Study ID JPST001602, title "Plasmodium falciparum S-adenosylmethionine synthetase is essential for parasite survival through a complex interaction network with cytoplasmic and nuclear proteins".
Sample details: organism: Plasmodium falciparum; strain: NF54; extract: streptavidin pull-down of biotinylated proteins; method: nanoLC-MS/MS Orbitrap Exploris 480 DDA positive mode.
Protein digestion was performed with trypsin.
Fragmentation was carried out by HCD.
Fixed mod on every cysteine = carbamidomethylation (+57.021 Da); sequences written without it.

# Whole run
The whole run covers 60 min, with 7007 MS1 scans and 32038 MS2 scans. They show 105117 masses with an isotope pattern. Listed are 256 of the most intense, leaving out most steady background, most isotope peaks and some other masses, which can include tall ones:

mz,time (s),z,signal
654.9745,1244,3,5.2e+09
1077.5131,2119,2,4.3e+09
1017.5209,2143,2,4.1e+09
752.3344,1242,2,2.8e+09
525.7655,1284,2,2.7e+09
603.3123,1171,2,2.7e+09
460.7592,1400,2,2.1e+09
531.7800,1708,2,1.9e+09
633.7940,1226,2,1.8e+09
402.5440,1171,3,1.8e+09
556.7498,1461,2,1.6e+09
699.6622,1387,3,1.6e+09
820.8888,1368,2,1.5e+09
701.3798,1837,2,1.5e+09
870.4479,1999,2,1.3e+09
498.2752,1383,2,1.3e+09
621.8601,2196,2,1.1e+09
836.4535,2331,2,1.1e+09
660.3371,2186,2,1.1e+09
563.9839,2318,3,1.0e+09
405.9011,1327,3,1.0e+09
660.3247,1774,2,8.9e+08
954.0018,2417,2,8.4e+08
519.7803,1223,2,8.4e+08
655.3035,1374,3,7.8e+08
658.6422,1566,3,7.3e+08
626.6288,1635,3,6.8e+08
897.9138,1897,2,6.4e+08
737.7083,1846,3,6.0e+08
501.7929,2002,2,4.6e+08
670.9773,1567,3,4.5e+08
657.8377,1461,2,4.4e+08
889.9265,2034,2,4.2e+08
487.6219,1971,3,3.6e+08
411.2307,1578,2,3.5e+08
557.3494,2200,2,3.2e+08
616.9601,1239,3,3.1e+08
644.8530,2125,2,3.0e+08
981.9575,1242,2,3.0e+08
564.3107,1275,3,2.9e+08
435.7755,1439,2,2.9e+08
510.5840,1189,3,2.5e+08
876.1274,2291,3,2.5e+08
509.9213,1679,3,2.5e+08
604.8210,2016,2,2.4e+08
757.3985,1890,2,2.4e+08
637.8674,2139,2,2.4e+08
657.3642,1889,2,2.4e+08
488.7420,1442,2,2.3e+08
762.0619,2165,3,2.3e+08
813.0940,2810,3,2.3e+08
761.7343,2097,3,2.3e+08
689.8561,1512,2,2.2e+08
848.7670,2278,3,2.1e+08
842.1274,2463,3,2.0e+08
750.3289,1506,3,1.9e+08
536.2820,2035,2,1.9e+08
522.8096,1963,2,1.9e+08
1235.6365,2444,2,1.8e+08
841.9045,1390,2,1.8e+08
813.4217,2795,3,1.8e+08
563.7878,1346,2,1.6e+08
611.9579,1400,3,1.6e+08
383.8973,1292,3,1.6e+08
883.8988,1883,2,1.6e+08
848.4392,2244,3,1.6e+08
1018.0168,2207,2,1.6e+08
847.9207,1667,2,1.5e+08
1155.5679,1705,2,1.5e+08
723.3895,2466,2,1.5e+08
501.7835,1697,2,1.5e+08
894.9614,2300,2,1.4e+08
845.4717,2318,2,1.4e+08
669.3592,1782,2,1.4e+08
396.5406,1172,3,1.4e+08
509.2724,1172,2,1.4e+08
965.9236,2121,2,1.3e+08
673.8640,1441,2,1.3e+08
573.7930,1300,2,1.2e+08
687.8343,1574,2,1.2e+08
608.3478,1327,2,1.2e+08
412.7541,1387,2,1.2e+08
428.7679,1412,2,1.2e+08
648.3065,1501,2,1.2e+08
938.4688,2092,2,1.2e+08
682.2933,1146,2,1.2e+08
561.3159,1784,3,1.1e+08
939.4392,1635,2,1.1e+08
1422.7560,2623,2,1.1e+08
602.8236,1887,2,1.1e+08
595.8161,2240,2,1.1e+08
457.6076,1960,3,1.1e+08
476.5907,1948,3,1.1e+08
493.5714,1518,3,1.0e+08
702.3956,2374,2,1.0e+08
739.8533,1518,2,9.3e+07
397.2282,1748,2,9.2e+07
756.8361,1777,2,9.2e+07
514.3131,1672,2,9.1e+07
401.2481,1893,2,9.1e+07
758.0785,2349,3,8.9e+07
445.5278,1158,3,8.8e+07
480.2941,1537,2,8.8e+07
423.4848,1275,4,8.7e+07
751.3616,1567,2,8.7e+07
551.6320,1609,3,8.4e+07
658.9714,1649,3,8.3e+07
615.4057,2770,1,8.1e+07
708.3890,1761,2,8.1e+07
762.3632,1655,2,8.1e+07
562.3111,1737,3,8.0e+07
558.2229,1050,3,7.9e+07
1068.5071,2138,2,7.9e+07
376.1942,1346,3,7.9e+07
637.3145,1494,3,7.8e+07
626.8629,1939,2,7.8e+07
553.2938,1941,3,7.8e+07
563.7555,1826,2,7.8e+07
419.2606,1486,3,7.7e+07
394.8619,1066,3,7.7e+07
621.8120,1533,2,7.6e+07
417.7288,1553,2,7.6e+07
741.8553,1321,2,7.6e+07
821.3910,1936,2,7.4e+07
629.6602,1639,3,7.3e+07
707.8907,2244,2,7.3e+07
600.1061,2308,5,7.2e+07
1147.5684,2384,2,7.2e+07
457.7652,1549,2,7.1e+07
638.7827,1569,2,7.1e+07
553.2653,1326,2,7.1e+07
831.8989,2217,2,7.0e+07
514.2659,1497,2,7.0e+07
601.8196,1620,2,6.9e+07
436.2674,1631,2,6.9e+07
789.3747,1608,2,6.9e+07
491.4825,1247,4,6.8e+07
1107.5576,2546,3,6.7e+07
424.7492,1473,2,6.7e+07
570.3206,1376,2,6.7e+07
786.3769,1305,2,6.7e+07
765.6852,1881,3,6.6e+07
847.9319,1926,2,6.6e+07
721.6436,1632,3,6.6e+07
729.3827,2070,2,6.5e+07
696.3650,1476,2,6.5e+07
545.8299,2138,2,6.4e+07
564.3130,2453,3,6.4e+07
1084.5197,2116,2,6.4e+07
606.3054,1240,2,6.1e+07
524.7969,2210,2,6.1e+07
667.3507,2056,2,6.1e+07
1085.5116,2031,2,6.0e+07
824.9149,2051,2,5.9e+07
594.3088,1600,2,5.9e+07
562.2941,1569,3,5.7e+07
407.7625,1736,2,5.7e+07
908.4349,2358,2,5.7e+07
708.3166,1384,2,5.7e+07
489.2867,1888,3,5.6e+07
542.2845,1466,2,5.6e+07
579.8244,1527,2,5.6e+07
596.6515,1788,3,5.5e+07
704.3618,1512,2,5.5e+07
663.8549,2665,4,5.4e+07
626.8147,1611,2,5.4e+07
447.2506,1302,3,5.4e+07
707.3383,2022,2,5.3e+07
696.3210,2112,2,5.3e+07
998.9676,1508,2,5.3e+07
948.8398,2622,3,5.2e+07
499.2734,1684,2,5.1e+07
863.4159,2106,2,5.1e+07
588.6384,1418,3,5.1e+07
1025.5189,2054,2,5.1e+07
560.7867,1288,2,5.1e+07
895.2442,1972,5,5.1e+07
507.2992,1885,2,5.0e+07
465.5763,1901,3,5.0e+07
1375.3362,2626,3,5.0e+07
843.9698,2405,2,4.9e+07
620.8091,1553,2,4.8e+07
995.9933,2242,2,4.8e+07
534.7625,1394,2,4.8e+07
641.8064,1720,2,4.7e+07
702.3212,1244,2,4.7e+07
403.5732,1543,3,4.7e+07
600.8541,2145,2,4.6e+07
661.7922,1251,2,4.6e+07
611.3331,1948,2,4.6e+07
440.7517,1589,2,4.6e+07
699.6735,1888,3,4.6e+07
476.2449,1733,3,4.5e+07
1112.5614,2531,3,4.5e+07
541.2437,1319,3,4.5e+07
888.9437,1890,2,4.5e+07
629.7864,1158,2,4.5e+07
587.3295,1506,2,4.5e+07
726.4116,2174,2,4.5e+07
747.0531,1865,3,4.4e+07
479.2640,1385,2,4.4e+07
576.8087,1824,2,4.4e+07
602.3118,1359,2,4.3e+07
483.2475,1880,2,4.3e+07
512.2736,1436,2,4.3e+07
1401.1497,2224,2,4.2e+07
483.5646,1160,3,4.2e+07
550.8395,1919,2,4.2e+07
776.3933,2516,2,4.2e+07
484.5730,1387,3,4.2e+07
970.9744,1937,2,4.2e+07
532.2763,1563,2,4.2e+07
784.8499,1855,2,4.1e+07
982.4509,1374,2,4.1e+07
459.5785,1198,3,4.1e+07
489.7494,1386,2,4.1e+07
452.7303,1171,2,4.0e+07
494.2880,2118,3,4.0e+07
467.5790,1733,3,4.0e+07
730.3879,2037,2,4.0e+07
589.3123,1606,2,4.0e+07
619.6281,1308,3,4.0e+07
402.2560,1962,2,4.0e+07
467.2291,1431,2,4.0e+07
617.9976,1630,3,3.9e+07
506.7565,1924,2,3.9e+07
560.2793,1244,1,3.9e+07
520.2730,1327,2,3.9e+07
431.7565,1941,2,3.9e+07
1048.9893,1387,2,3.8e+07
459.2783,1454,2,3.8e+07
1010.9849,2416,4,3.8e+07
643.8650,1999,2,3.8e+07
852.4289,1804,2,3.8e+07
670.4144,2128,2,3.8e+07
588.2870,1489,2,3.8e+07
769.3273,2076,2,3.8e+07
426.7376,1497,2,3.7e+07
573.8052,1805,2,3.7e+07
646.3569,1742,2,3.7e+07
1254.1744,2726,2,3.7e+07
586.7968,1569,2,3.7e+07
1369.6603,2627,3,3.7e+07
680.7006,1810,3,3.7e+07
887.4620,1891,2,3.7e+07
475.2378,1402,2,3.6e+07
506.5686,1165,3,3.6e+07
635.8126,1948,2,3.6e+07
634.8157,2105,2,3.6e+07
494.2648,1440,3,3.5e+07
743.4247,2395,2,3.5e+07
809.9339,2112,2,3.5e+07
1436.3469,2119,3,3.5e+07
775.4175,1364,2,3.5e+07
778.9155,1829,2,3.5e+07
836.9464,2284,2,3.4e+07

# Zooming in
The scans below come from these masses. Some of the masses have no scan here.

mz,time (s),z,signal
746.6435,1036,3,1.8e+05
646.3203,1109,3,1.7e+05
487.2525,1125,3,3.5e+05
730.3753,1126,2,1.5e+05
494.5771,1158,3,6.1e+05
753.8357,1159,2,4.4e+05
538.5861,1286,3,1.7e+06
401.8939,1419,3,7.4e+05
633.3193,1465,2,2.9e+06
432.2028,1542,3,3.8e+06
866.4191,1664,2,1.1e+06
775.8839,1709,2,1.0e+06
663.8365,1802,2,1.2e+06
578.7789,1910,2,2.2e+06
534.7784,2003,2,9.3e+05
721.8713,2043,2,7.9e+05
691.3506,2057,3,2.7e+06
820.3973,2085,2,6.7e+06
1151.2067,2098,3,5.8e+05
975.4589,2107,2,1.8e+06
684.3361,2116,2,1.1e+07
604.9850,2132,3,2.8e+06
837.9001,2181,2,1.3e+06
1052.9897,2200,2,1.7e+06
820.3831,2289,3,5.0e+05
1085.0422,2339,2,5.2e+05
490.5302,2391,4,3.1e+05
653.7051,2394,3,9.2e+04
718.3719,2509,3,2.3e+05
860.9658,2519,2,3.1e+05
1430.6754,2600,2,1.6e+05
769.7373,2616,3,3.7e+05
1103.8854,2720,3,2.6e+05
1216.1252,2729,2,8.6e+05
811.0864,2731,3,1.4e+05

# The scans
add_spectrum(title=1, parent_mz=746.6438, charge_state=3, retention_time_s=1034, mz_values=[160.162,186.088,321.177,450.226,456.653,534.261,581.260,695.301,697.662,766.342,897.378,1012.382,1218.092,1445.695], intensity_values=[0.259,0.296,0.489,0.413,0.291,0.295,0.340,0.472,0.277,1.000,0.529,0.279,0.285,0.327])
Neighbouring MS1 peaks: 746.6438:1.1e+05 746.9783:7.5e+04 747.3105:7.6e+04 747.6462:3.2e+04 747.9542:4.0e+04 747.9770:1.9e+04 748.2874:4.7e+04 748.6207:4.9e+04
ID: KYENNTTTDCNMANMESSK
Chance of being right: 90%
Other candidates: -
Fragment assignments: 186.088 is internal AN; 321.177 is y3; 450.226 is y4; 581.260 is y5; 695.301 is y6; 766.342 is y7; 897.378 is y8

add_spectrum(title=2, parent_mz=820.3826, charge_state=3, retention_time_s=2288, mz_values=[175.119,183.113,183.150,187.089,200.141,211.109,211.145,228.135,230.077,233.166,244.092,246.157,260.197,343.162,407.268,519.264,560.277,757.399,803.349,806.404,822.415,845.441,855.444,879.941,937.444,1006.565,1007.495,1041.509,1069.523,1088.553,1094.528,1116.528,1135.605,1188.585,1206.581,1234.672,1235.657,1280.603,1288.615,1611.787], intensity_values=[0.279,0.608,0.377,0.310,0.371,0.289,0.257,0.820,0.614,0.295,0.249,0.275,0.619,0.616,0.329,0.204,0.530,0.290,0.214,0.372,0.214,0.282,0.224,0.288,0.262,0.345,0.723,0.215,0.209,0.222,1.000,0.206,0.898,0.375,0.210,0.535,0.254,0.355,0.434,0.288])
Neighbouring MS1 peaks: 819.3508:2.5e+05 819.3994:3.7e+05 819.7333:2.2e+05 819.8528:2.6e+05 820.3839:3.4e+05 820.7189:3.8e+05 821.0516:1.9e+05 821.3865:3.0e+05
ID: LNDNEDFDDFVEDEKNLFIK
Chance of being right: 99%
Other candidates: -
Fragment assignments: 200.141 is a2; 211.109 is b2-NH3; 228.135 is b2; 260.197 is y2; 343.162 is b3; 407.268 is y3; 806.404 is y13++; 879.941 is y14++; 937.444 is y15++; 1006.565 is y8; 1135.605 is y9; 1234.672 is y10; 1611.787 is y13

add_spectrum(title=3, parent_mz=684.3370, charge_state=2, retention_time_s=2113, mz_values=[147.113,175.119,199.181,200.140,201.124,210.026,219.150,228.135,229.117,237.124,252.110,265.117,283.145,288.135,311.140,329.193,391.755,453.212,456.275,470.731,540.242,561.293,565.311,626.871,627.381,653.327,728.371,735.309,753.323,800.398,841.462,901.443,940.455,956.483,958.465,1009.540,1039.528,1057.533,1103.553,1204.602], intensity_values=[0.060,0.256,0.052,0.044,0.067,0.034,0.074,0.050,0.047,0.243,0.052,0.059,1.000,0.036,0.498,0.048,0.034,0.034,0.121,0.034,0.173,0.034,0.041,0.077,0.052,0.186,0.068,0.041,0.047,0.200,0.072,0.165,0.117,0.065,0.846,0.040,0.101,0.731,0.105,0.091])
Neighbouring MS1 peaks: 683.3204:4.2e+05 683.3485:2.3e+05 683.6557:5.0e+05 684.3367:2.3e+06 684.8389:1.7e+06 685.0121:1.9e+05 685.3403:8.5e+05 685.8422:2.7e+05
ID: YFVGTFLSYDR
Chance of being right: 99%
Other candidates: -
Fragment assignments: 175.119 is y1; 201.124 is internal LS; 283.145 is a2; 311.140 is b2; 453.212 is y3; 470.731 is y8-H2O++; 540.242 is y4; 653.327 is y5; 800.398 is y6; 901.443 is y7; 940.455 is y8-H2O; 958.465 is y8; 1039.528 is y9-H2O; 1057.533 is y9; 1204.602 is y10

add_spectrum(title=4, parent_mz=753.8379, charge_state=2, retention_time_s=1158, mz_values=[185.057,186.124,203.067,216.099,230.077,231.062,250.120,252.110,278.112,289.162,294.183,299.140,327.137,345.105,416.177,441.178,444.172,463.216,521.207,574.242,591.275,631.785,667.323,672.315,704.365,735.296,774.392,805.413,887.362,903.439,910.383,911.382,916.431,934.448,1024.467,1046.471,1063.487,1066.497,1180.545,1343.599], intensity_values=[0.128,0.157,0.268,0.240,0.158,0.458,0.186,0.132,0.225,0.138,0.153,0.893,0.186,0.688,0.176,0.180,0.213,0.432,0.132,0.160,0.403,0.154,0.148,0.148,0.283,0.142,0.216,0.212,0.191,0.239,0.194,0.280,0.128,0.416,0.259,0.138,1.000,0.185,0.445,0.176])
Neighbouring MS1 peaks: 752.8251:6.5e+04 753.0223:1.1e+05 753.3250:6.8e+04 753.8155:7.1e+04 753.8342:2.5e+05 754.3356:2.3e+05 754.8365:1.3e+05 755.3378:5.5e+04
ID: DDNVEETIQSNDK
Chance of being right: 99%
Other candidates: -
Fragment assignments: 203.067 is a2; 216.099 is internal QS; 230.077 is internal DN; 231.062 is b2; 345.105 is b3; 416.177 is a4; 444.172 is b4; 463.216 is y4; 574.242 is y5-NH3; 591.275 is y5; 704.365 is y6; 805.413 is y7; 916.431 is y8-H2O; 934.448 is y8; 1046.471 is y9-NH3; 1063.487 is y9

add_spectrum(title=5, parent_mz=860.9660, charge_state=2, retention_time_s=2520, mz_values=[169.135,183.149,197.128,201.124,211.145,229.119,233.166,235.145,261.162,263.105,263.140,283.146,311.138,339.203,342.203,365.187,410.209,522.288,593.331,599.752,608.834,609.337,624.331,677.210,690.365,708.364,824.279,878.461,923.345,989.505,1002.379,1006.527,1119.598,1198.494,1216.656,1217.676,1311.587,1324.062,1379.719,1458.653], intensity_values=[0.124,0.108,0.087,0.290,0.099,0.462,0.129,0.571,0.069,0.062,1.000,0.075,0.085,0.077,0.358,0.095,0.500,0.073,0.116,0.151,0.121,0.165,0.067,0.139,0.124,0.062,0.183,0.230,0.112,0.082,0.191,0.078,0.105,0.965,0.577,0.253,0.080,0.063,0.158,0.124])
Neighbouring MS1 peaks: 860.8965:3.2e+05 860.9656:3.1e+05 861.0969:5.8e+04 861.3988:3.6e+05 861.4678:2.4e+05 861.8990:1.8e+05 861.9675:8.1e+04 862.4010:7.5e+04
ID: DLIYPLQGIDGEFIK
Chance of being right: 99%
Other candidates: -
Fragment assignments: 201.124 is a2; 229.119 is b2; 339.203 is internal PLQ; 342.203 is b3; 593.331 is y5; 608.834 is y11++; 609.337 is y11++ 13C; 690.365 is y12++; 708.364 is y6; 878.461 is y8; 989.505 is y9-NH3; 1006.527 is y9; 1119.598 is y10; 1216.656 is y11; 1379.719 is y12

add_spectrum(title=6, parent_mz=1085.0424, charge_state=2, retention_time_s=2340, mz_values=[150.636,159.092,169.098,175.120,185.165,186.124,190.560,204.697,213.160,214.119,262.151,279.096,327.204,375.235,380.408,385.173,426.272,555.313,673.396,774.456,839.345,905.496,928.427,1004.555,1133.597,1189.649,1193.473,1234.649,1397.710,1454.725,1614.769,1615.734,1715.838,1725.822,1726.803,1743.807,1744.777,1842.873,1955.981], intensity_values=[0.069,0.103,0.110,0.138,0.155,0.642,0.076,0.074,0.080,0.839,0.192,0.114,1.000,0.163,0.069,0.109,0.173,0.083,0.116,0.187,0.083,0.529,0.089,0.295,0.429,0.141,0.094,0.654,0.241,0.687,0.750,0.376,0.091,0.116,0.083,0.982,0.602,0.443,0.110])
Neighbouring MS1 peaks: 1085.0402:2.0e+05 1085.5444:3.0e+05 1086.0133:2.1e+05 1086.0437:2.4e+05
ID: NVLVECGYTEVMTNALLSR
Chance of being right: 99%
Other candidates: -
Fragment assignments: 175.120 is y1; 185.165 is internal VL-CO; 186.124 is a2; 213.160 is internal VL; 214.119 is b2; 262.151 is y2; 327.204 is b3; 375.235 is y3; 426.272 is b4; 555.313 is b5; 673.396 is y6; 774.456 is y7; 905.496 is y8; 1004.555 is y9; 1133.597 is y10; 1234.649 is y11; 1397.710 is y12; 1454.725 is y13; 1614.769 is y14; 1743.807 is y15; 1842.873 is y16; 1955.981 is y17

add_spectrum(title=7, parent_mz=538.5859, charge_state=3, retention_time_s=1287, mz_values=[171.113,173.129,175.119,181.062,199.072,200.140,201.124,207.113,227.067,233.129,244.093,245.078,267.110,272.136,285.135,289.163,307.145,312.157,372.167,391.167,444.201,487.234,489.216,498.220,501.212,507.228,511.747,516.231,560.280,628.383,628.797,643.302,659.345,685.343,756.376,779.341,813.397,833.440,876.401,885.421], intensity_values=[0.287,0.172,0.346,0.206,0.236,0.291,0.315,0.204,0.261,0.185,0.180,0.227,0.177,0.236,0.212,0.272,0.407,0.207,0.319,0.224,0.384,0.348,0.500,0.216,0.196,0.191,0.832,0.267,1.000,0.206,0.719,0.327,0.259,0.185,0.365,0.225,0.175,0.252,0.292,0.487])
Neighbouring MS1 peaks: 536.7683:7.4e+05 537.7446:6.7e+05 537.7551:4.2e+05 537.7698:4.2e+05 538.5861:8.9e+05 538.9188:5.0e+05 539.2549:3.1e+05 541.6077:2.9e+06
ID: EDISFHEIAQHCK
Chance of being right: 99%
Other candidates: -
Fragment assignments: 227.067 is b2-H2O; 245.078 is b2; 307.145 is y2; 372.167 is internal SFH; 444.201 is y3; 501.212 is internal SFHE; 511.747 is y8++; 628.797 is y10++; 643.302 is y5; 685.343 is y11++; 756.376 is y6; 885.421 is y7

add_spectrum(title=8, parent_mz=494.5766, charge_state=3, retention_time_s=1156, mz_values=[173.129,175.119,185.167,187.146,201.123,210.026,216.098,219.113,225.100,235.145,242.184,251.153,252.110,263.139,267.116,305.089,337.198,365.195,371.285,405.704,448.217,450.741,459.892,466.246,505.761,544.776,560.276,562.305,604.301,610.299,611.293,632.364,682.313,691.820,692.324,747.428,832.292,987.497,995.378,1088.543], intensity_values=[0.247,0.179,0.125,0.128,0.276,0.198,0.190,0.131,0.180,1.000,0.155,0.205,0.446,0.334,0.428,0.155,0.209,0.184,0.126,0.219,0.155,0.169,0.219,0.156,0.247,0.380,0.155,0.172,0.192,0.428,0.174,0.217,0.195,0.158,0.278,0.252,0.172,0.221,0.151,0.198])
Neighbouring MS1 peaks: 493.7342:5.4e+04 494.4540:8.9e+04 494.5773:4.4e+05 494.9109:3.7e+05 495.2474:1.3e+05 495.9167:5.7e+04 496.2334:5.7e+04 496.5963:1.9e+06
ID: VYMTSHMDELKK
Chance of being right: 99%
Other candidates: -
Fragment assignments: 235.145 is a2; 263.139 is b2; 450.741 is y7++; 544.776 is y9++; 610.299 is y10++; 632.364 is y5; 691.820 is y11++; 987.497 is y8; 1088.543 is y9

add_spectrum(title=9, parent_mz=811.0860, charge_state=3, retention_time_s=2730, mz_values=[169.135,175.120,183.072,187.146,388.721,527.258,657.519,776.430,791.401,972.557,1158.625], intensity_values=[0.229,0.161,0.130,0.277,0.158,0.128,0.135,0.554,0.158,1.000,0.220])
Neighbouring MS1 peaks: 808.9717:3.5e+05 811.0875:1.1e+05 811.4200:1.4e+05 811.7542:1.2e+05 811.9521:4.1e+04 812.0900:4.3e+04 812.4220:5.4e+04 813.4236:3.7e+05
ID: TIDQMLNSELQWPVPDIYLR
Chance of being right: 60%
Other candidates: -
Fragment assignments: 175.120 is y1; 187.146 is a2; 388.721 is y6++; 776.430 is y6; 972.557 is y8; 1158.625 is y9

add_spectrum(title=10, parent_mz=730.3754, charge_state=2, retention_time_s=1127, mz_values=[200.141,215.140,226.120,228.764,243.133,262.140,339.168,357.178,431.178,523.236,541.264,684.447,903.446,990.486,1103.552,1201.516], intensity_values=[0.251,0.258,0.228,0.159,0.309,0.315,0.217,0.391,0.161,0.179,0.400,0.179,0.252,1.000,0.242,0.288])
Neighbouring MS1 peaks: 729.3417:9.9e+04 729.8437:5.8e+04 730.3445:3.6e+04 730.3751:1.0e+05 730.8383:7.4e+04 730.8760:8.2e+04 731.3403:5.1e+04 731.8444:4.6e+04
ID: ELNISGNKNDIDK
Chance of being right: 90%
Other candidates: -
Fragment assignments: 215.140 is a2; 243.133 is b2; 262.140 is y2; 339.168 is b3-H2O; 357.178 is b3; 903.446 is y8; 990.486 is y9; 1103.552 is y10

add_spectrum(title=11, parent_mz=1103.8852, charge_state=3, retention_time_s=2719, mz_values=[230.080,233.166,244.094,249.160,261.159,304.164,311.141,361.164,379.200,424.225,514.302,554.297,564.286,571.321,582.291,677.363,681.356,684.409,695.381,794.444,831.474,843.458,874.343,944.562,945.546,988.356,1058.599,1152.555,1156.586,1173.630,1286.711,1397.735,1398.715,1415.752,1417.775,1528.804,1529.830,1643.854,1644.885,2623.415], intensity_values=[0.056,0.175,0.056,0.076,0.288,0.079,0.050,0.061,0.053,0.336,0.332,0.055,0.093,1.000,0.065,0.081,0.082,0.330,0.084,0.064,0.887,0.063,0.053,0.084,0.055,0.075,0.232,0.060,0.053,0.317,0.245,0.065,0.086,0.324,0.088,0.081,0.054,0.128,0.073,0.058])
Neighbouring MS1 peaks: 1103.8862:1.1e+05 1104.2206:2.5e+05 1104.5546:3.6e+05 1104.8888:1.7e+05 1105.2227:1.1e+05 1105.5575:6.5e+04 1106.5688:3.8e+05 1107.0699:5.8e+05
ID: IFYISAVNNEGESNQDIELDNIFLGPIER
Chance of being right: 99%
Other candidates: -
Fragment assignments: 230.080 is internal DN; 233.166 is a2; 244.094 is internal NE; 261.159 is b2; 304.164 is y2; 311.141 is internal FY; 424.225 is b3; 514.302 is y4; 554.297 is y5-NH3; 571.321 is y5; 677.363 is b6-H2O; 684.409 is y6; 695.381 is b6; 794.444 is b7; 831.474 is y7; 944.562 is y8; 1058.599 is y9; 1156.586 is y10-NH3; 1173.630 is y10; 1286.711 is y11; 1397.735 is y12-H2O; 1398.715 is y12-NH3; 1415.752 is y12; 1643.854 is y14

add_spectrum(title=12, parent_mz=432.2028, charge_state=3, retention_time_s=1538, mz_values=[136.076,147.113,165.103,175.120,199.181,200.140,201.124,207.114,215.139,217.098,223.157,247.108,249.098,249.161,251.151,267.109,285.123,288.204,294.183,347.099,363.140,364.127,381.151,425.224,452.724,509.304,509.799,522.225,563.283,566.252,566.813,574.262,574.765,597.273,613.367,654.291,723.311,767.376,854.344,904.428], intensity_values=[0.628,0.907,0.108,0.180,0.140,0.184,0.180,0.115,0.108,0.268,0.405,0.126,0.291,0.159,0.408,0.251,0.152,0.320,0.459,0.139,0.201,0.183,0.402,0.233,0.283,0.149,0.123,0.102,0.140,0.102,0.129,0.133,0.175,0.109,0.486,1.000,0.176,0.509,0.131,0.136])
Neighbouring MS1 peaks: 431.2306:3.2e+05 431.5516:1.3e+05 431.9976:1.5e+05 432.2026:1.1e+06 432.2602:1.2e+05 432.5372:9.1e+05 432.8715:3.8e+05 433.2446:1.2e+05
ID: FNEHIGGDMFK
Chance of being right: 99%
Other candidates: -
Fragment assignments: 147.113 is y1; 294.183 is y2; 363.140 is internal NEH-H2O; 381.151 is internal NEH; 425.224 is y3; 452.724 is y8++; 574.262 is y10++; 574.765 is y10++ 13C; 597.273 is y5; 654.291 is y6; 767.376 is y7; 904.428 is y8

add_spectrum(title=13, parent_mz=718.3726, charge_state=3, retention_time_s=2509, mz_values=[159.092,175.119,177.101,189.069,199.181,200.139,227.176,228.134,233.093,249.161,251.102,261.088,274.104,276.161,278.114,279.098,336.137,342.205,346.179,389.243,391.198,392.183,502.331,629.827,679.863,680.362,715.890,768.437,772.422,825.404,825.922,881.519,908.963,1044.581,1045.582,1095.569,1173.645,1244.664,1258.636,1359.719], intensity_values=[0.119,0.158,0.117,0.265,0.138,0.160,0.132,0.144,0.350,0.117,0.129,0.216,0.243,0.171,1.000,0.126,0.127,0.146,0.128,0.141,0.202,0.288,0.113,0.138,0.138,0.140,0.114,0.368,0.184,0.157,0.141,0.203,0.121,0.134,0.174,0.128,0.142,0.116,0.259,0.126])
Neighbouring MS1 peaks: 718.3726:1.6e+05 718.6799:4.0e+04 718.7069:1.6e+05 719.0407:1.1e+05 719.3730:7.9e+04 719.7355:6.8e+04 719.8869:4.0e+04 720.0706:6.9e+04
ID: YNLLDYIYNNHDILLEK
Chance of being right: 99%
Other candidates: -
Fragment assignments: 261.088 is b2-NH3; 276.161 is y2; 278.114 is b2; 342.205 is internal LLD; 389.243 is y3; 391.198 is b3; 392.183 is internal LDY; 502.331 is y4; 629.827 is y10++; 825.404 is y13++; 1095.569 is y9; 1258.636 is y10

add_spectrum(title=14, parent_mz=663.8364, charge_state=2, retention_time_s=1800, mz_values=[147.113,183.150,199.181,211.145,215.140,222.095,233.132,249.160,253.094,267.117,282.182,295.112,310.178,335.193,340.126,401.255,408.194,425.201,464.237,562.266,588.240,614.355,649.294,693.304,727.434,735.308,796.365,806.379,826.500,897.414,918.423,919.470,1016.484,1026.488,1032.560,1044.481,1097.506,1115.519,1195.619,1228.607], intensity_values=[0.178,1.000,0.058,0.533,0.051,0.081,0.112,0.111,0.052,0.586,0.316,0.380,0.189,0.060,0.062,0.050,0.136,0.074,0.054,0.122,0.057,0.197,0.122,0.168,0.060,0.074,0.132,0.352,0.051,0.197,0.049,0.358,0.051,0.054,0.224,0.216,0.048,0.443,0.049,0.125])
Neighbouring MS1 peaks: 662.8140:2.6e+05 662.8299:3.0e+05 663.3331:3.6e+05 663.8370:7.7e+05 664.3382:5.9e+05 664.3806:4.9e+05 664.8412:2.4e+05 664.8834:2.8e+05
ID: MYILLNDESTK
Chance of being right: 99%
Other candidates: -
Fragment assignments: 147.113 is y1; 267.117 is a2; 295.112 is b2; 335.193 is y3; 408.194 is b3; 464.237 is y4; 693.304 is y6; 806.379 is y7; 919.470 is y8; 1032.560 is y9; 1195.619 is y10

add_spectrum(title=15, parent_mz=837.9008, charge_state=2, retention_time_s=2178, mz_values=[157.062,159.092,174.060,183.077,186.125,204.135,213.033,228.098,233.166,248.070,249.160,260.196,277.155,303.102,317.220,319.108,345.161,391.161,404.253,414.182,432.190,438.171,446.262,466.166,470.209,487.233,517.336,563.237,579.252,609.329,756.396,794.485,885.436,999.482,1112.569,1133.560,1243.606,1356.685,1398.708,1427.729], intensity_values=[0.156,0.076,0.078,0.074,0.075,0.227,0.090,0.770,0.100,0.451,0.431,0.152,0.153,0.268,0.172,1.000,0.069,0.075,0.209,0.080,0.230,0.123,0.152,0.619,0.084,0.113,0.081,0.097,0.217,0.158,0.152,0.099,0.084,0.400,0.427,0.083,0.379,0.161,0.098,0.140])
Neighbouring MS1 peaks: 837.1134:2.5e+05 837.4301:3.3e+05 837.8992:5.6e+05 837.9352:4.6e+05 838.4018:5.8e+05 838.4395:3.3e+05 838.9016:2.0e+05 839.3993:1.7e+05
ID: SCALMINEFYEGIK
Chance of being right: 99%
Other candidates: -
Fragment assignments: 248.070 is b2; 260.196 is y2; 317.220 is y3; 319.108 is b3; 345.161 is internal CAL; 391.161 is internal NEF; 414.182 is b4-H2O; 432.190 is b4; 446.262 is y4; 563.237 is b5; 609.329 is y5; 756.396 is y6; 885.436 is y7; 999.482 is y8; 1112.569 is y9; 1243.606 is y10; 1356.685 is y11; 1427.729 is y12

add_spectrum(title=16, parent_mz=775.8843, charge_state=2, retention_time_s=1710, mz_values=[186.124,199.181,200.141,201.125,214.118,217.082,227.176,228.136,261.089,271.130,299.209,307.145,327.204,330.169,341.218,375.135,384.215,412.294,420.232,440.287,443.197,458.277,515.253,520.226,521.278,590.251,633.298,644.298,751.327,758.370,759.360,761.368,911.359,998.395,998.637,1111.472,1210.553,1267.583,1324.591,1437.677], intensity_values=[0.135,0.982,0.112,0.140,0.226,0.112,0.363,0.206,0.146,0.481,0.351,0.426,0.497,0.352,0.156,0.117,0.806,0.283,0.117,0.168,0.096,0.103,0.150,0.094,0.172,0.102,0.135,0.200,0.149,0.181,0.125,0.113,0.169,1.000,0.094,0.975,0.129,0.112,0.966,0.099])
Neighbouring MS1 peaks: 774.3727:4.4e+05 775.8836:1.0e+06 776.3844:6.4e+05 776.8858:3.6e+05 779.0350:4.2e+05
ID: ILGGVISCDDTICK
Chance of being right: 99%
Other candidates: -
Fragment assignments: 199.181 is a2; 201.125 is internal IS; 214.118 is internal GGV; 217.082 is internal DT; 227.176 is b2; 228.136 is internal LGG; 307.145 is y2; 327.204 is internal LGGV; 330.169 is internal DTI; 341.218 is b4; 412.294 is a5; 420.232 is y3; 440.287 is b5; 521.278 is y4; 751.327 is y6; 911.359 is y7; 998.395 is y8; 1111.472 is y9; 1210.553 is y10; 1267.583 is y11; 1324.591 is y12; 1437.677 is y13

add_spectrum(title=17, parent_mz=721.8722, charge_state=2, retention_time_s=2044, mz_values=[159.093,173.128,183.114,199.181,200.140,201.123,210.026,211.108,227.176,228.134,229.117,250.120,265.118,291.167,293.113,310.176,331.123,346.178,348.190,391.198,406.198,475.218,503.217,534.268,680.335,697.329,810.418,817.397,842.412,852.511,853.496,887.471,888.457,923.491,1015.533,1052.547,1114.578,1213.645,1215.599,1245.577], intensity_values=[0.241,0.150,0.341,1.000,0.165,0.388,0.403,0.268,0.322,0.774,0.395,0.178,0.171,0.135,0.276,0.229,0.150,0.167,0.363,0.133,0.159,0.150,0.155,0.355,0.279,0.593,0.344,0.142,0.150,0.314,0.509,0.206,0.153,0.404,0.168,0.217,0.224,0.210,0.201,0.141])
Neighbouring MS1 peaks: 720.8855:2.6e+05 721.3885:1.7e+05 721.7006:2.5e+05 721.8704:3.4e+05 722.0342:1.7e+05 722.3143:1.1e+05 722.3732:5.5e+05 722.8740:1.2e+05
ID: LNYELIYWNSK
Chance of being right: 99%
Other candidates: -
Fragment assignments: 159.093 is Imm-W; 200.140 is a2; 211.108 is b2-NH3; 228.134 is b2; 348.190 is y3; 391.198 is b3; 406.198 is internal YEL; 503.217 is b4-NH3; 534.268 is y4; 697.329 is y5; 810.418 is y6; 923.491 is y7; 1052.547 is y8; 1215.599 is y9

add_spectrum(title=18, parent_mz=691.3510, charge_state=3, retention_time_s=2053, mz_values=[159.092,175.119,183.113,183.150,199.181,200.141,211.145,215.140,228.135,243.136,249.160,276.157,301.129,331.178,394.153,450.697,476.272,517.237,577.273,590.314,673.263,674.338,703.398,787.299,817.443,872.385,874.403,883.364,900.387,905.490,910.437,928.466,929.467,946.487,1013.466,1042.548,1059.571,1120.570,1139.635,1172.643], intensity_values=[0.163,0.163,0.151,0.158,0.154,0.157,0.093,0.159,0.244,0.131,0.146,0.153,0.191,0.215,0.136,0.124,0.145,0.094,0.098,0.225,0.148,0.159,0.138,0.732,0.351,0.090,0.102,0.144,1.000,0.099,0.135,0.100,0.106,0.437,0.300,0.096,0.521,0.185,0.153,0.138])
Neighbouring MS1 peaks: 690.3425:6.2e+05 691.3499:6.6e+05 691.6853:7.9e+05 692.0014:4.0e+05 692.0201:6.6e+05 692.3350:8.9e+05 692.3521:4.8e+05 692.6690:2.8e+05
ID: YHENENILLENLNSLEK
Chance of being right: 99%
Other candidates: -
Fragment assignments: 200.141 is internal NI-CO; 215.140 is internal LE-CO; 228.135 is internal NI; 243.136 is internal LE; 276.157 is y2; 301.129 is b2; 394.153 is b6++; 450.697 is b7++; 476.272 is y4; 590.314 is y5; 673.263 is b5; 703.398 is y6; 787.299 is b6; 817.443 is y7; 872.385 is a7; 883.364 is b7-NH3; 900.387 is b7; 928.466 is y8-H2O; 929.467 is y8-NH3; 946.487 is y8; 1013.466 is b8; 1042.548 is y9-NH3; 1059.571 is y9; 1172.643 is y10

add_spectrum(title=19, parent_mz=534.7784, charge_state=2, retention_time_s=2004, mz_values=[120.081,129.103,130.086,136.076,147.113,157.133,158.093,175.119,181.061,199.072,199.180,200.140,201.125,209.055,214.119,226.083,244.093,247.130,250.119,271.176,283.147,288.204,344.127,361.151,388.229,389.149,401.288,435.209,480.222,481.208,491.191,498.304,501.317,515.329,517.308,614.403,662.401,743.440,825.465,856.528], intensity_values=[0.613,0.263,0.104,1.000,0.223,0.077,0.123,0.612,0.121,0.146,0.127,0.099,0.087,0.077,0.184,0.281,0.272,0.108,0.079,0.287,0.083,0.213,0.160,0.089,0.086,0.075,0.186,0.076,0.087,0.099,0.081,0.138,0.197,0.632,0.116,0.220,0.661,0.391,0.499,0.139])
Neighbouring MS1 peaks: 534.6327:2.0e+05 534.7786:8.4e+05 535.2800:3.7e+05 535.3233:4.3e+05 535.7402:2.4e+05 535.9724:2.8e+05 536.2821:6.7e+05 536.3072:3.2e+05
ID: ENYFNLLR
Chance of being right: 99%
Other candidates: -
Fragment assignments: 120.081 is Imm-F; 136.076 is Imm-Y; 158.093 is y1-NH3; 175.119 is y1; 226.083 is b2-H2O; 244.093 is b2; 271.176 is y2-NH3; 288.204 is y2; 389.149 is b3-H2O; 401.288 is y3; 498.304 is y4-NH3; 515.329 is y4; 662.401 is y5; 825.465 is y6

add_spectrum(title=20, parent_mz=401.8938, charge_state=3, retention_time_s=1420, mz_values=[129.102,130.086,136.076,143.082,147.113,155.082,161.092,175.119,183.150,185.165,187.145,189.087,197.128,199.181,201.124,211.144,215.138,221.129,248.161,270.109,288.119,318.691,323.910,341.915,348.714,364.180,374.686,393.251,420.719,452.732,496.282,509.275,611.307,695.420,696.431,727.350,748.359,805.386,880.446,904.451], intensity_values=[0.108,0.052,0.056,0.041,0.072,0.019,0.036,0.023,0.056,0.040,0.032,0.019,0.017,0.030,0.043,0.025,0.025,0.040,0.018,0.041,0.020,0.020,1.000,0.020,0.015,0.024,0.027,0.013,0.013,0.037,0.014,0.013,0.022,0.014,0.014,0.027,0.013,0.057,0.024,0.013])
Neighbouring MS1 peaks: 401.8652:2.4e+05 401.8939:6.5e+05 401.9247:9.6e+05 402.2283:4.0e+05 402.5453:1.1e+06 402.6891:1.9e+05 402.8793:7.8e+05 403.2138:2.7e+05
ID: PIIEDDKFVK
Chance of being right: 65%
Other candidates: -
Fragment assignments: 129.102 is y1-H2O; 130.086 is y1-NH3; 147.113 is y1; 183.150 is a2; 197.128 is y3++; 211.144 is b2; 318.691 is y5++; 393.251 is y3; 880.446 is y7

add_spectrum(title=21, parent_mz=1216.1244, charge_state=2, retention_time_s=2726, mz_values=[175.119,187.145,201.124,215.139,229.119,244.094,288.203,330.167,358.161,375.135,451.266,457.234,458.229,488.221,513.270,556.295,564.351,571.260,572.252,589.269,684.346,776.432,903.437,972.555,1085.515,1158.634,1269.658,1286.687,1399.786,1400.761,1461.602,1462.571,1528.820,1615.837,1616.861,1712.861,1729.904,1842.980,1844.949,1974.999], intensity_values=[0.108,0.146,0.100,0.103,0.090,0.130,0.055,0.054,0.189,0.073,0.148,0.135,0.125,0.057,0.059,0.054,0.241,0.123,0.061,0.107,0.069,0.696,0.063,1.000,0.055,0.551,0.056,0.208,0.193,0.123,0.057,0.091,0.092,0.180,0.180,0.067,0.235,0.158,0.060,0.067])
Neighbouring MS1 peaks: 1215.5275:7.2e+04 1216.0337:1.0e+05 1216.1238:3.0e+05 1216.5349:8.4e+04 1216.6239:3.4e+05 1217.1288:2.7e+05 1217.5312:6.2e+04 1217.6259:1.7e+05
ID: TIDQMLNSELQWPVPDIYLR
Chance of being right: 99%
Other candidates: -
Fragment assignments: 175.119 is y1; 187.145 is a2; 201.124 is internal ID-CO; 215.139 is b2; 229.119 is internal ID; 244.094 is internal DQ; 288.203 is y2; 330.167 is b3; 375.135 is internal DQM; 451.266 is y3; 458.229 is b4; 488.221 is internal IDQM; 564.351 is y4; 571.260 is b5-H2O; 589.269 is b5; 684.346 is b6-H2O; 776.432 is y6; 903.437 is b8; 972.555 is y8; 1158.634 is y9; 1269.658 is y10-NH3; 1286.687 is y10; 1399.786 is y11; 1528.820 is y12; 1615.837 is y13; 1712.861 is y14-NH3; 1729.904 is y14; 1842.980 is y15

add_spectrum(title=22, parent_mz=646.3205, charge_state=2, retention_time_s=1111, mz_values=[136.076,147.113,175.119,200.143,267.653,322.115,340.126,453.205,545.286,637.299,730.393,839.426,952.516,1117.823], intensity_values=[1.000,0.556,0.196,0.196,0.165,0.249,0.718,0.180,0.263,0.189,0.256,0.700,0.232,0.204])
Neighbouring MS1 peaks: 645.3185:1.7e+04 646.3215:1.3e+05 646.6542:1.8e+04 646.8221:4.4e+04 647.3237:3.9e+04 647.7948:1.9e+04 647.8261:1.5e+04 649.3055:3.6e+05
ID: SDHISTNYNIK
Chance of being right: 90%
Other candidates: -
Fragment assignments: 136.076 is Imm-Y; 147.113 is y1; 322.115 is b3-H2O; 340.126 is b3; 453.205 is b4; 545.286 is y9++; 839.426 is y7; 952.516 is y8

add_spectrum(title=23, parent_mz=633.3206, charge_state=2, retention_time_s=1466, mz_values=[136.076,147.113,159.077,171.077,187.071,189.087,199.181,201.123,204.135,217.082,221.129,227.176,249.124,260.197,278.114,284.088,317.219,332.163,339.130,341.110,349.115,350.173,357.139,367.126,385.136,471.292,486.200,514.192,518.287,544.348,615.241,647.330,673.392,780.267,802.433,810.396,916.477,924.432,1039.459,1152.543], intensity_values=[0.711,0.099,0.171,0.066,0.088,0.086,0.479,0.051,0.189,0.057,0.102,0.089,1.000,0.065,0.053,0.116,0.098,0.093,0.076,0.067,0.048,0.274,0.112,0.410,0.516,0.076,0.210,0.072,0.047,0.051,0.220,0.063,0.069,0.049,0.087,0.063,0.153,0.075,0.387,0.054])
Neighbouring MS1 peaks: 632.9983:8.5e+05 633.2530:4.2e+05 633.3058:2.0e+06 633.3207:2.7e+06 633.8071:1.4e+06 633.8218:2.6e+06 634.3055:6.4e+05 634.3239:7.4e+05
ID: LIDNYEEEIK
Chance of being right: 99%
Other candidates: -
Fragment assignments: 136.076 is Imm-Y; 147.113 is y1; 199.181 is a2; 227.176 is b2; 260.197 is y2; 518.287 is y4; 647.330 is y5; 810.396 is y6; 924.432 is y7; 1039.459 is y8; 1152.543 is y9
Likely co-fragmented peptide: DAYNEENLLGK, charge 2, m/z 633.31; its peaks: 187.071 is b2; 204.135 is y2; 317.219 is y3; 544.348 is y5; 673.392 is y6; 802.433 is y7; 916.477 is y8

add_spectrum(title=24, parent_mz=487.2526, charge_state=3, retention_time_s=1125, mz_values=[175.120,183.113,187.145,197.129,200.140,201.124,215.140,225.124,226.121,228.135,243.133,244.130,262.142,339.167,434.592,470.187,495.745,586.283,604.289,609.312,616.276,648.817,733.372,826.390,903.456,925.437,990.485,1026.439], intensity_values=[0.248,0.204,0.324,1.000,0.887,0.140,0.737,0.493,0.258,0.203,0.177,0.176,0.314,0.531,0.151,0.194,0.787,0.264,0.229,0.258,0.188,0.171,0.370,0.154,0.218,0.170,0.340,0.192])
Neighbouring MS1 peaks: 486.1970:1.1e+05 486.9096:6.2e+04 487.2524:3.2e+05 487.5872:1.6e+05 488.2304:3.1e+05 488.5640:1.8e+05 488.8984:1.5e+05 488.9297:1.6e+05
The same neutral mass as scan 10, at another charge and at about the same time. Recurring here: that scan's b2, y2, y8 and y9.
ID: ELNISGNKNDIDK
Chance of being right: 90%
Other candidates: -
Fragment assignments: 183.113 is internal IS-H2O; 200.140 is internal LN-CO; 201.124 is internal IS; 215.140 is a2; 225.124 is b2-H2O; 228.135 is internal LN; 243.133 is b2; 244.130 is y2-H2O; 262.142 is y2; 339.167 is b3-H2O; 495.745 is y9++; 586.283 is y5-H2O; 604.289 is y5; 609.312 is y11++; 648.817 is b12-NH3++; 903.456 is y8; 990.485 is y9

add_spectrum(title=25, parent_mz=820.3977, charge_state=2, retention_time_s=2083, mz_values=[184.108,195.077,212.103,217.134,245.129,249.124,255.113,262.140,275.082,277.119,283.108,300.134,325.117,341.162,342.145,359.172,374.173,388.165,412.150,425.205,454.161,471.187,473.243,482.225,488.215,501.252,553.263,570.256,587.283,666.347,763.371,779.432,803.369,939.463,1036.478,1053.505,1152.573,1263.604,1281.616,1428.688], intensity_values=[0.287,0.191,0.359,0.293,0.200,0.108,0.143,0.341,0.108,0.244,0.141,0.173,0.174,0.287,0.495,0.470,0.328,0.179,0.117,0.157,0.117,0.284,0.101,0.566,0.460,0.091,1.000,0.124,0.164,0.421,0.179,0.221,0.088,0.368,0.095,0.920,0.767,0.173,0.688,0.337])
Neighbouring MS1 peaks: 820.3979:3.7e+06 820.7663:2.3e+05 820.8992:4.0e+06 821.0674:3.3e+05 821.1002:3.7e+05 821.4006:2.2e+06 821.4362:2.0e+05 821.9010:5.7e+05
ID: NPFEVNCLIAGYDK
Chance of being right: 99%
Other candidates: -
Fragment assignments: 184.108 is a2; 195.077 is b2-NH3; 212.103 is b2; 217.134 is internal PF-CO; 245.129 is internal PF; 249.124 is internal FE-CO; 262.140 is y2; 275.082 is internal NC; 277.119 is internal FE; 341.162 is b3-H2O; 342.145 is b3-NH3; 359.172 is b3; 374.173 is internal PFE; 388.165 is internal NCL; 425.205 is y3; 471.187 is b4-NH3; 473.243 is internal PFEV; 482.225 is y4; 488.215 is b4; 501.252 is internal NCLI; 553.263 is y5; 570.256 is b5-NH3; 587.283 is b5; 666.347 is y6; 763.371 is y13++; 779.432 is y7; 939.463 is y8; 1036.478 is y9-NH3; 1053.505 is y9; 1152.573 is y10; 1263.604 is y11-H2O; 1281.616 is y11; 1428.688 is y12

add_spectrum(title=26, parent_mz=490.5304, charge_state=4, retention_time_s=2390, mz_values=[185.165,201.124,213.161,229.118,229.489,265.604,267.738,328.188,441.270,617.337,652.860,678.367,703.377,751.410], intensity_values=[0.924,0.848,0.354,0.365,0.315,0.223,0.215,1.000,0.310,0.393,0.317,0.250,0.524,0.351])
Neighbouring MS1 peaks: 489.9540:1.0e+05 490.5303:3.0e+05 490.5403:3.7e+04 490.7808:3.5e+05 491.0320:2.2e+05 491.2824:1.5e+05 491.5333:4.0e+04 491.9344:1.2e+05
ID: LVDLLTALNEHIEHTIK
Chance of being right: 90%
Other candidates: -
Fragment assignments: 185.165 is a2; 201.124 is internal DL-CO; 213.161 is b2; 229.118 is internal DL; 328.188 is b3; 441.270 is b4; 617.337 is y10++; 652.860 is y11++; 703.377 is y12++; 751.410 is y13-NH3++

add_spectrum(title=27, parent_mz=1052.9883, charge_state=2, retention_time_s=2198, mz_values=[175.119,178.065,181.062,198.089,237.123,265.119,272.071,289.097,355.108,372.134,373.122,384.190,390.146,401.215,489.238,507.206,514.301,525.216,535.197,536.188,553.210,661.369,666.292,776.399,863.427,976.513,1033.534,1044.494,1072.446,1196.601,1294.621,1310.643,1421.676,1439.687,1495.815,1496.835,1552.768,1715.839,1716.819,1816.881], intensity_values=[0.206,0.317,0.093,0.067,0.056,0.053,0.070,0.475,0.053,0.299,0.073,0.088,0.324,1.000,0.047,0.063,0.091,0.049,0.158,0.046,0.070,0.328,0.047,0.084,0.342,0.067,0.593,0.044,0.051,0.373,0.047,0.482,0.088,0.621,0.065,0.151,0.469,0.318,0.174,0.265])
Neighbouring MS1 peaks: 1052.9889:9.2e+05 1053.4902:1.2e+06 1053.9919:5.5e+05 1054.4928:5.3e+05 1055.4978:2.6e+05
ID: CQTYLENYGISDFIPER
Chance of being right: 99%
Other candidates: -
Fragment assignments: 175.119 is y1; 237.123 is internal TY-CO; 265.119 is internal TY; 272.071 is b2-NH3; 289.097 is b2; 372.134 is b3-H2O; 373.122 is b3-NH3; 384.190 is y3-NH3; 390.146 is b3; 401.215 is y3; 514.301 is y4; 525.216 is a4; 535.197 is b4-H2O; 536.188 is b4-NH3; 553.210 is b4; 661.369 is y5; 666.292 is b5; 776.399 is y6; 863.427 is y7; 976.513 is y8; 1033.534 is y9; 1072.446 is b8; 1196.601 is y10; 1310.643 is y11; 1421.676 is y12-H2O; 1439.687 is y12; 1552.768 is y13; 1715.839 is y14; 1816.881 is y15

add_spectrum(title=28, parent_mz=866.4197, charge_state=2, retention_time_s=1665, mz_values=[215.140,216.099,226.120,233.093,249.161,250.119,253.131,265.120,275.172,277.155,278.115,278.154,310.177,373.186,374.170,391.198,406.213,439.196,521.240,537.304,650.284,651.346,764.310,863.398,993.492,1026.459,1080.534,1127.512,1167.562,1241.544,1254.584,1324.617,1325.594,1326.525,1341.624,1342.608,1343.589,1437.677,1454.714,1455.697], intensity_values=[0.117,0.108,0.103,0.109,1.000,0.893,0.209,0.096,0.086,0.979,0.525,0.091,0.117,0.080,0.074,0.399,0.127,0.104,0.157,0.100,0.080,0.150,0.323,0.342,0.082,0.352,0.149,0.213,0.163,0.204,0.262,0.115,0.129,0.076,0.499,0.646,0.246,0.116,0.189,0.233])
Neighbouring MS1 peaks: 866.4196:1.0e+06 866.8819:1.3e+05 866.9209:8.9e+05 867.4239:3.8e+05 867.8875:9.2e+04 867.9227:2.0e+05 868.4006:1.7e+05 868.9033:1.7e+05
ID: LYITNTYVNEDMQK
Chance of being right: 99%
Other candidates: -
Fragment assignments: 215.140 is internal IT; 216.099 is internal TN; 249.161 is a2; 265.120 is internal TY; 275.172 is y2; 277.155 is b2; 406.213 is y3; 521.240 is y4; 650.284 is y5; 863.398 is y7; 1026.459 is y8; 1127.512 is y9; 1241.544 is y10; 1342.608 is y11; 1437.677 is y12-H2O; 1455.697 is y12

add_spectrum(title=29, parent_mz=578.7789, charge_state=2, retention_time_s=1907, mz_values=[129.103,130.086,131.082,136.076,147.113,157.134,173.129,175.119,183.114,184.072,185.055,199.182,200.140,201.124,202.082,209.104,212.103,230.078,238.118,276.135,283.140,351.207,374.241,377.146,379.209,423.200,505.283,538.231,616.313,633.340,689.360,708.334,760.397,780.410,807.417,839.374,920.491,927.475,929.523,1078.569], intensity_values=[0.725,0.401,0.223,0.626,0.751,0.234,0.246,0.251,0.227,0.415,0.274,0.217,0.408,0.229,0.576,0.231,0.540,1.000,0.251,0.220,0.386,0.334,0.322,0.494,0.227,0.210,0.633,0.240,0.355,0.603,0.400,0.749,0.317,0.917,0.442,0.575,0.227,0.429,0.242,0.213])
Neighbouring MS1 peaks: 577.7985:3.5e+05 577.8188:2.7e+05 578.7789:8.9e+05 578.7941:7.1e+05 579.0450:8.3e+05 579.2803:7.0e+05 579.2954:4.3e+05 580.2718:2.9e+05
ID: NDFFQMNIK
Chance of being right: 99%
Other candidates: -
Fragment assignments: 129.103 is y1-H2O; 130.086 is y1-NH3; 147.113 is y1; 202.082 is a2; 230.078 is b2; 374.241 is y3; 377.146 is b3; 505.283 is y4; 538.231 is internal DFFQ; 616.313 is y5-NH3; 633.340 is y5; 780.410 is y6; 927.475 is y7

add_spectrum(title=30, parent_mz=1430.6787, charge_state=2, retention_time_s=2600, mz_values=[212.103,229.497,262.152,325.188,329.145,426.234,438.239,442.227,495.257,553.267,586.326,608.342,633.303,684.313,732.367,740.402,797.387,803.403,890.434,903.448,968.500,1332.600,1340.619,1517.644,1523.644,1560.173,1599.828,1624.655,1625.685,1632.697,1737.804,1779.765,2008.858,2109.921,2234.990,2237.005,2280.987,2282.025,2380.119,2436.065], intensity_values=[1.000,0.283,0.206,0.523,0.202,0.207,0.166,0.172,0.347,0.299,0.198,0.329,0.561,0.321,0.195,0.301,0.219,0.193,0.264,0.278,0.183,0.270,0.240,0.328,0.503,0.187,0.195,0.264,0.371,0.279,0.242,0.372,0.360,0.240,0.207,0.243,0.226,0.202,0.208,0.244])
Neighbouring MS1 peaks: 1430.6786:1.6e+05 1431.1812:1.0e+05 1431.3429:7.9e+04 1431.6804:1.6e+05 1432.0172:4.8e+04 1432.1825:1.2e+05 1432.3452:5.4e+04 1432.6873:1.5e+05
ID: PNITSINLDLFDANYEQDLMDYQK
Chance of being right: 99%
Other candidates: -
Fragment assignments: 212.103 is b2; 325.188 is b3; 426.234 is b4; 438.239 is y3; 495.257 is b5-H2O; 553.267 is y4; 608.342 is b6-H2O; 684.313 is y5; 740.402 is b7; 797.387 is y6; 968.500 is b9; 1332.600 is y10; 1517.644 is y12; 1632.697 is y13; 1779.765 is y14; 2234.990 is y18

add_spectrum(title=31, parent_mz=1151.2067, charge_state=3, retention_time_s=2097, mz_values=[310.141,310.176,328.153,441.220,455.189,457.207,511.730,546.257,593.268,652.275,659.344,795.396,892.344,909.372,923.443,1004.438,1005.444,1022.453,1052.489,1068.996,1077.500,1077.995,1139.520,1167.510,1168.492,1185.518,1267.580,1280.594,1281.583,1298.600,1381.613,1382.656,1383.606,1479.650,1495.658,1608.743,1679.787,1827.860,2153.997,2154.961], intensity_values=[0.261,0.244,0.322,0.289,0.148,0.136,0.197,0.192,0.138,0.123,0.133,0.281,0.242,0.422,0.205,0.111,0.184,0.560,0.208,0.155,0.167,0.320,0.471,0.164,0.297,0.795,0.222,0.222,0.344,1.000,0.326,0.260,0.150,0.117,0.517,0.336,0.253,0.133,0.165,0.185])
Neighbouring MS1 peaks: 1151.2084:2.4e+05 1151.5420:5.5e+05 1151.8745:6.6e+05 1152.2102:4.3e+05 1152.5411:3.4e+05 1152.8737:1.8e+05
ID: QEHQEEQIYLPETFALNNQSEQK[Biotin]MYK
Chance of being right: 90%
Other candidates: -
Fragment assignments: 310.141 is internal PET-H2O; 310.176 is y2; 328.153 is internal PET; 441.220 is y3; 455.189 is b7++; 511.730 is b8++; 546.257 is internal PETFA; 593.268 is b9++; 652.275 is b5; 795.396 is y4; 892.344 is b7-NH3; 909.372 is b7; 923.443 is y5; 1004.438 is b8-H2O; 1022.453 is b8; 1052.489 is y6; 1068.996 is y16-NH3++; 1077.500 is y16++; 1077.995 is y16++ 13C; 1139.520 is y7; 1167.510 is b9-H2O; 1168.492 is b9-NH3; 1185.518 is b9; 1267.580 is y8; 1280.594 is b10-H2O; 1281.583 is b10-NH3; 1298.600 is b10; 1381.613 is y9; 1495.658 is y10; 1608.743 is y11; 1679.787 is y12; 2153.997 is y16

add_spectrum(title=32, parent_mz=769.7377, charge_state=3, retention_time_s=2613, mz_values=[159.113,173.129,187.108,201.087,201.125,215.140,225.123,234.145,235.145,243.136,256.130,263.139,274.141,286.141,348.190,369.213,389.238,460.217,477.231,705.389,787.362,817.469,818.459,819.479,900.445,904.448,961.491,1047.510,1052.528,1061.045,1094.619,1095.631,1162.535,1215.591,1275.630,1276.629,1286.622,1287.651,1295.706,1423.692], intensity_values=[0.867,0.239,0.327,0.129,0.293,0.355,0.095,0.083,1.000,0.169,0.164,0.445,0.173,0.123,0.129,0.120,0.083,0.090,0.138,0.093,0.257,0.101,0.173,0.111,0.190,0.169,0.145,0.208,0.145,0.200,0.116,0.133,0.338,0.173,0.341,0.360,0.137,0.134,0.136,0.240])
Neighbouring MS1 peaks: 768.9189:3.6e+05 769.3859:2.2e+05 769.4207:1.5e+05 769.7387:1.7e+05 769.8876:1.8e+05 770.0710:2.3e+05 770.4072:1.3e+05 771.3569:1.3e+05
ID: SVSLLGDLVHAYGYELIENSK
Chance of being right: 99%
Other candidates: -
Fragment assignments: 159.113 is a2; 187.108 is b2; 234.145 is y2; 256.130 is b3-H2O; 274.141 is b3; 286.141 is internal LGD; 348.190 is y3; 369.213 is b4-H2O; 477.231 is y4; 904.448 is y16++; 1052.528 is y9; 1061.045 is y19++; 1215.591 is y10; 1286.622 is y11; 1423.692 is y12

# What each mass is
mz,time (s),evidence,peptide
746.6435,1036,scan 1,KYENNTTTDCNMANMESSK
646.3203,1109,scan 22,SDHISTNYNIK
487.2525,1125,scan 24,ELNISGNKNDIDK
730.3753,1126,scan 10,ELNISGNKNDIDK
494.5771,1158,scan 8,VYMTSHMDELKK
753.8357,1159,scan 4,DDNVEETIQSNDK
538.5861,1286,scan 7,EDISFHEIAQHCK
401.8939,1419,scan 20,PIIEDDKFVK (uncertain)
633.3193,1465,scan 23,LIDNYEEEIK
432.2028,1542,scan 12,FNEHIGGDMFK
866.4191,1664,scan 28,LYITNTYVNEDMQK
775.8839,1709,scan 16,ILGGVISCDDTICK
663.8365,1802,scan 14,MYILLNDESTK
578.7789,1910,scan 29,NDFFQMNIK
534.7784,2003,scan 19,ENYFNLLR
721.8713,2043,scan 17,LNYELIYWNSK
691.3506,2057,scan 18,YHENENILLENLNSLEK
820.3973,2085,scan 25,NPFEVNCLIAGYDK
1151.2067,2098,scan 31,QEHQEEQIYLPETFALNNQSEQK[Biotin]MYK
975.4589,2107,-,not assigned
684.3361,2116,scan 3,YFVGTFLSYDR
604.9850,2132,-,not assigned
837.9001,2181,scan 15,SCALMINEFYEGIK
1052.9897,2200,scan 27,CQTYLENYGISDFIPER
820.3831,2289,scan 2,LNDNEDFDDFVEDEKNLFIK
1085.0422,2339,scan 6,NVLVECGYTEVMTNALLSR
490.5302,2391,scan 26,LVDLLTALNEHIEHTIK
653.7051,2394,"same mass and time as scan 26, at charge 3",LVDLLTALNEHIEHTIK
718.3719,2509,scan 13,YNLLDYIYNNHDILLEK
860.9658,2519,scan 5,DLIYPLQGIDGEFIK
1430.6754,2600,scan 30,PNITSINLDLFDANYEQDLMDYQK
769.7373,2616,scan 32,SVSLLGDLVHAYGYELIENSK
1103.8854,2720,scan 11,IFYISAVNNEGESNQDIELDNIFLGPIER
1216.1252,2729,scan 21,TIDQMLNSELQWPVPDIYLR
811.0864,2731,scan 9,TIDQMLNSELQWPVPDIYLR (uncertain)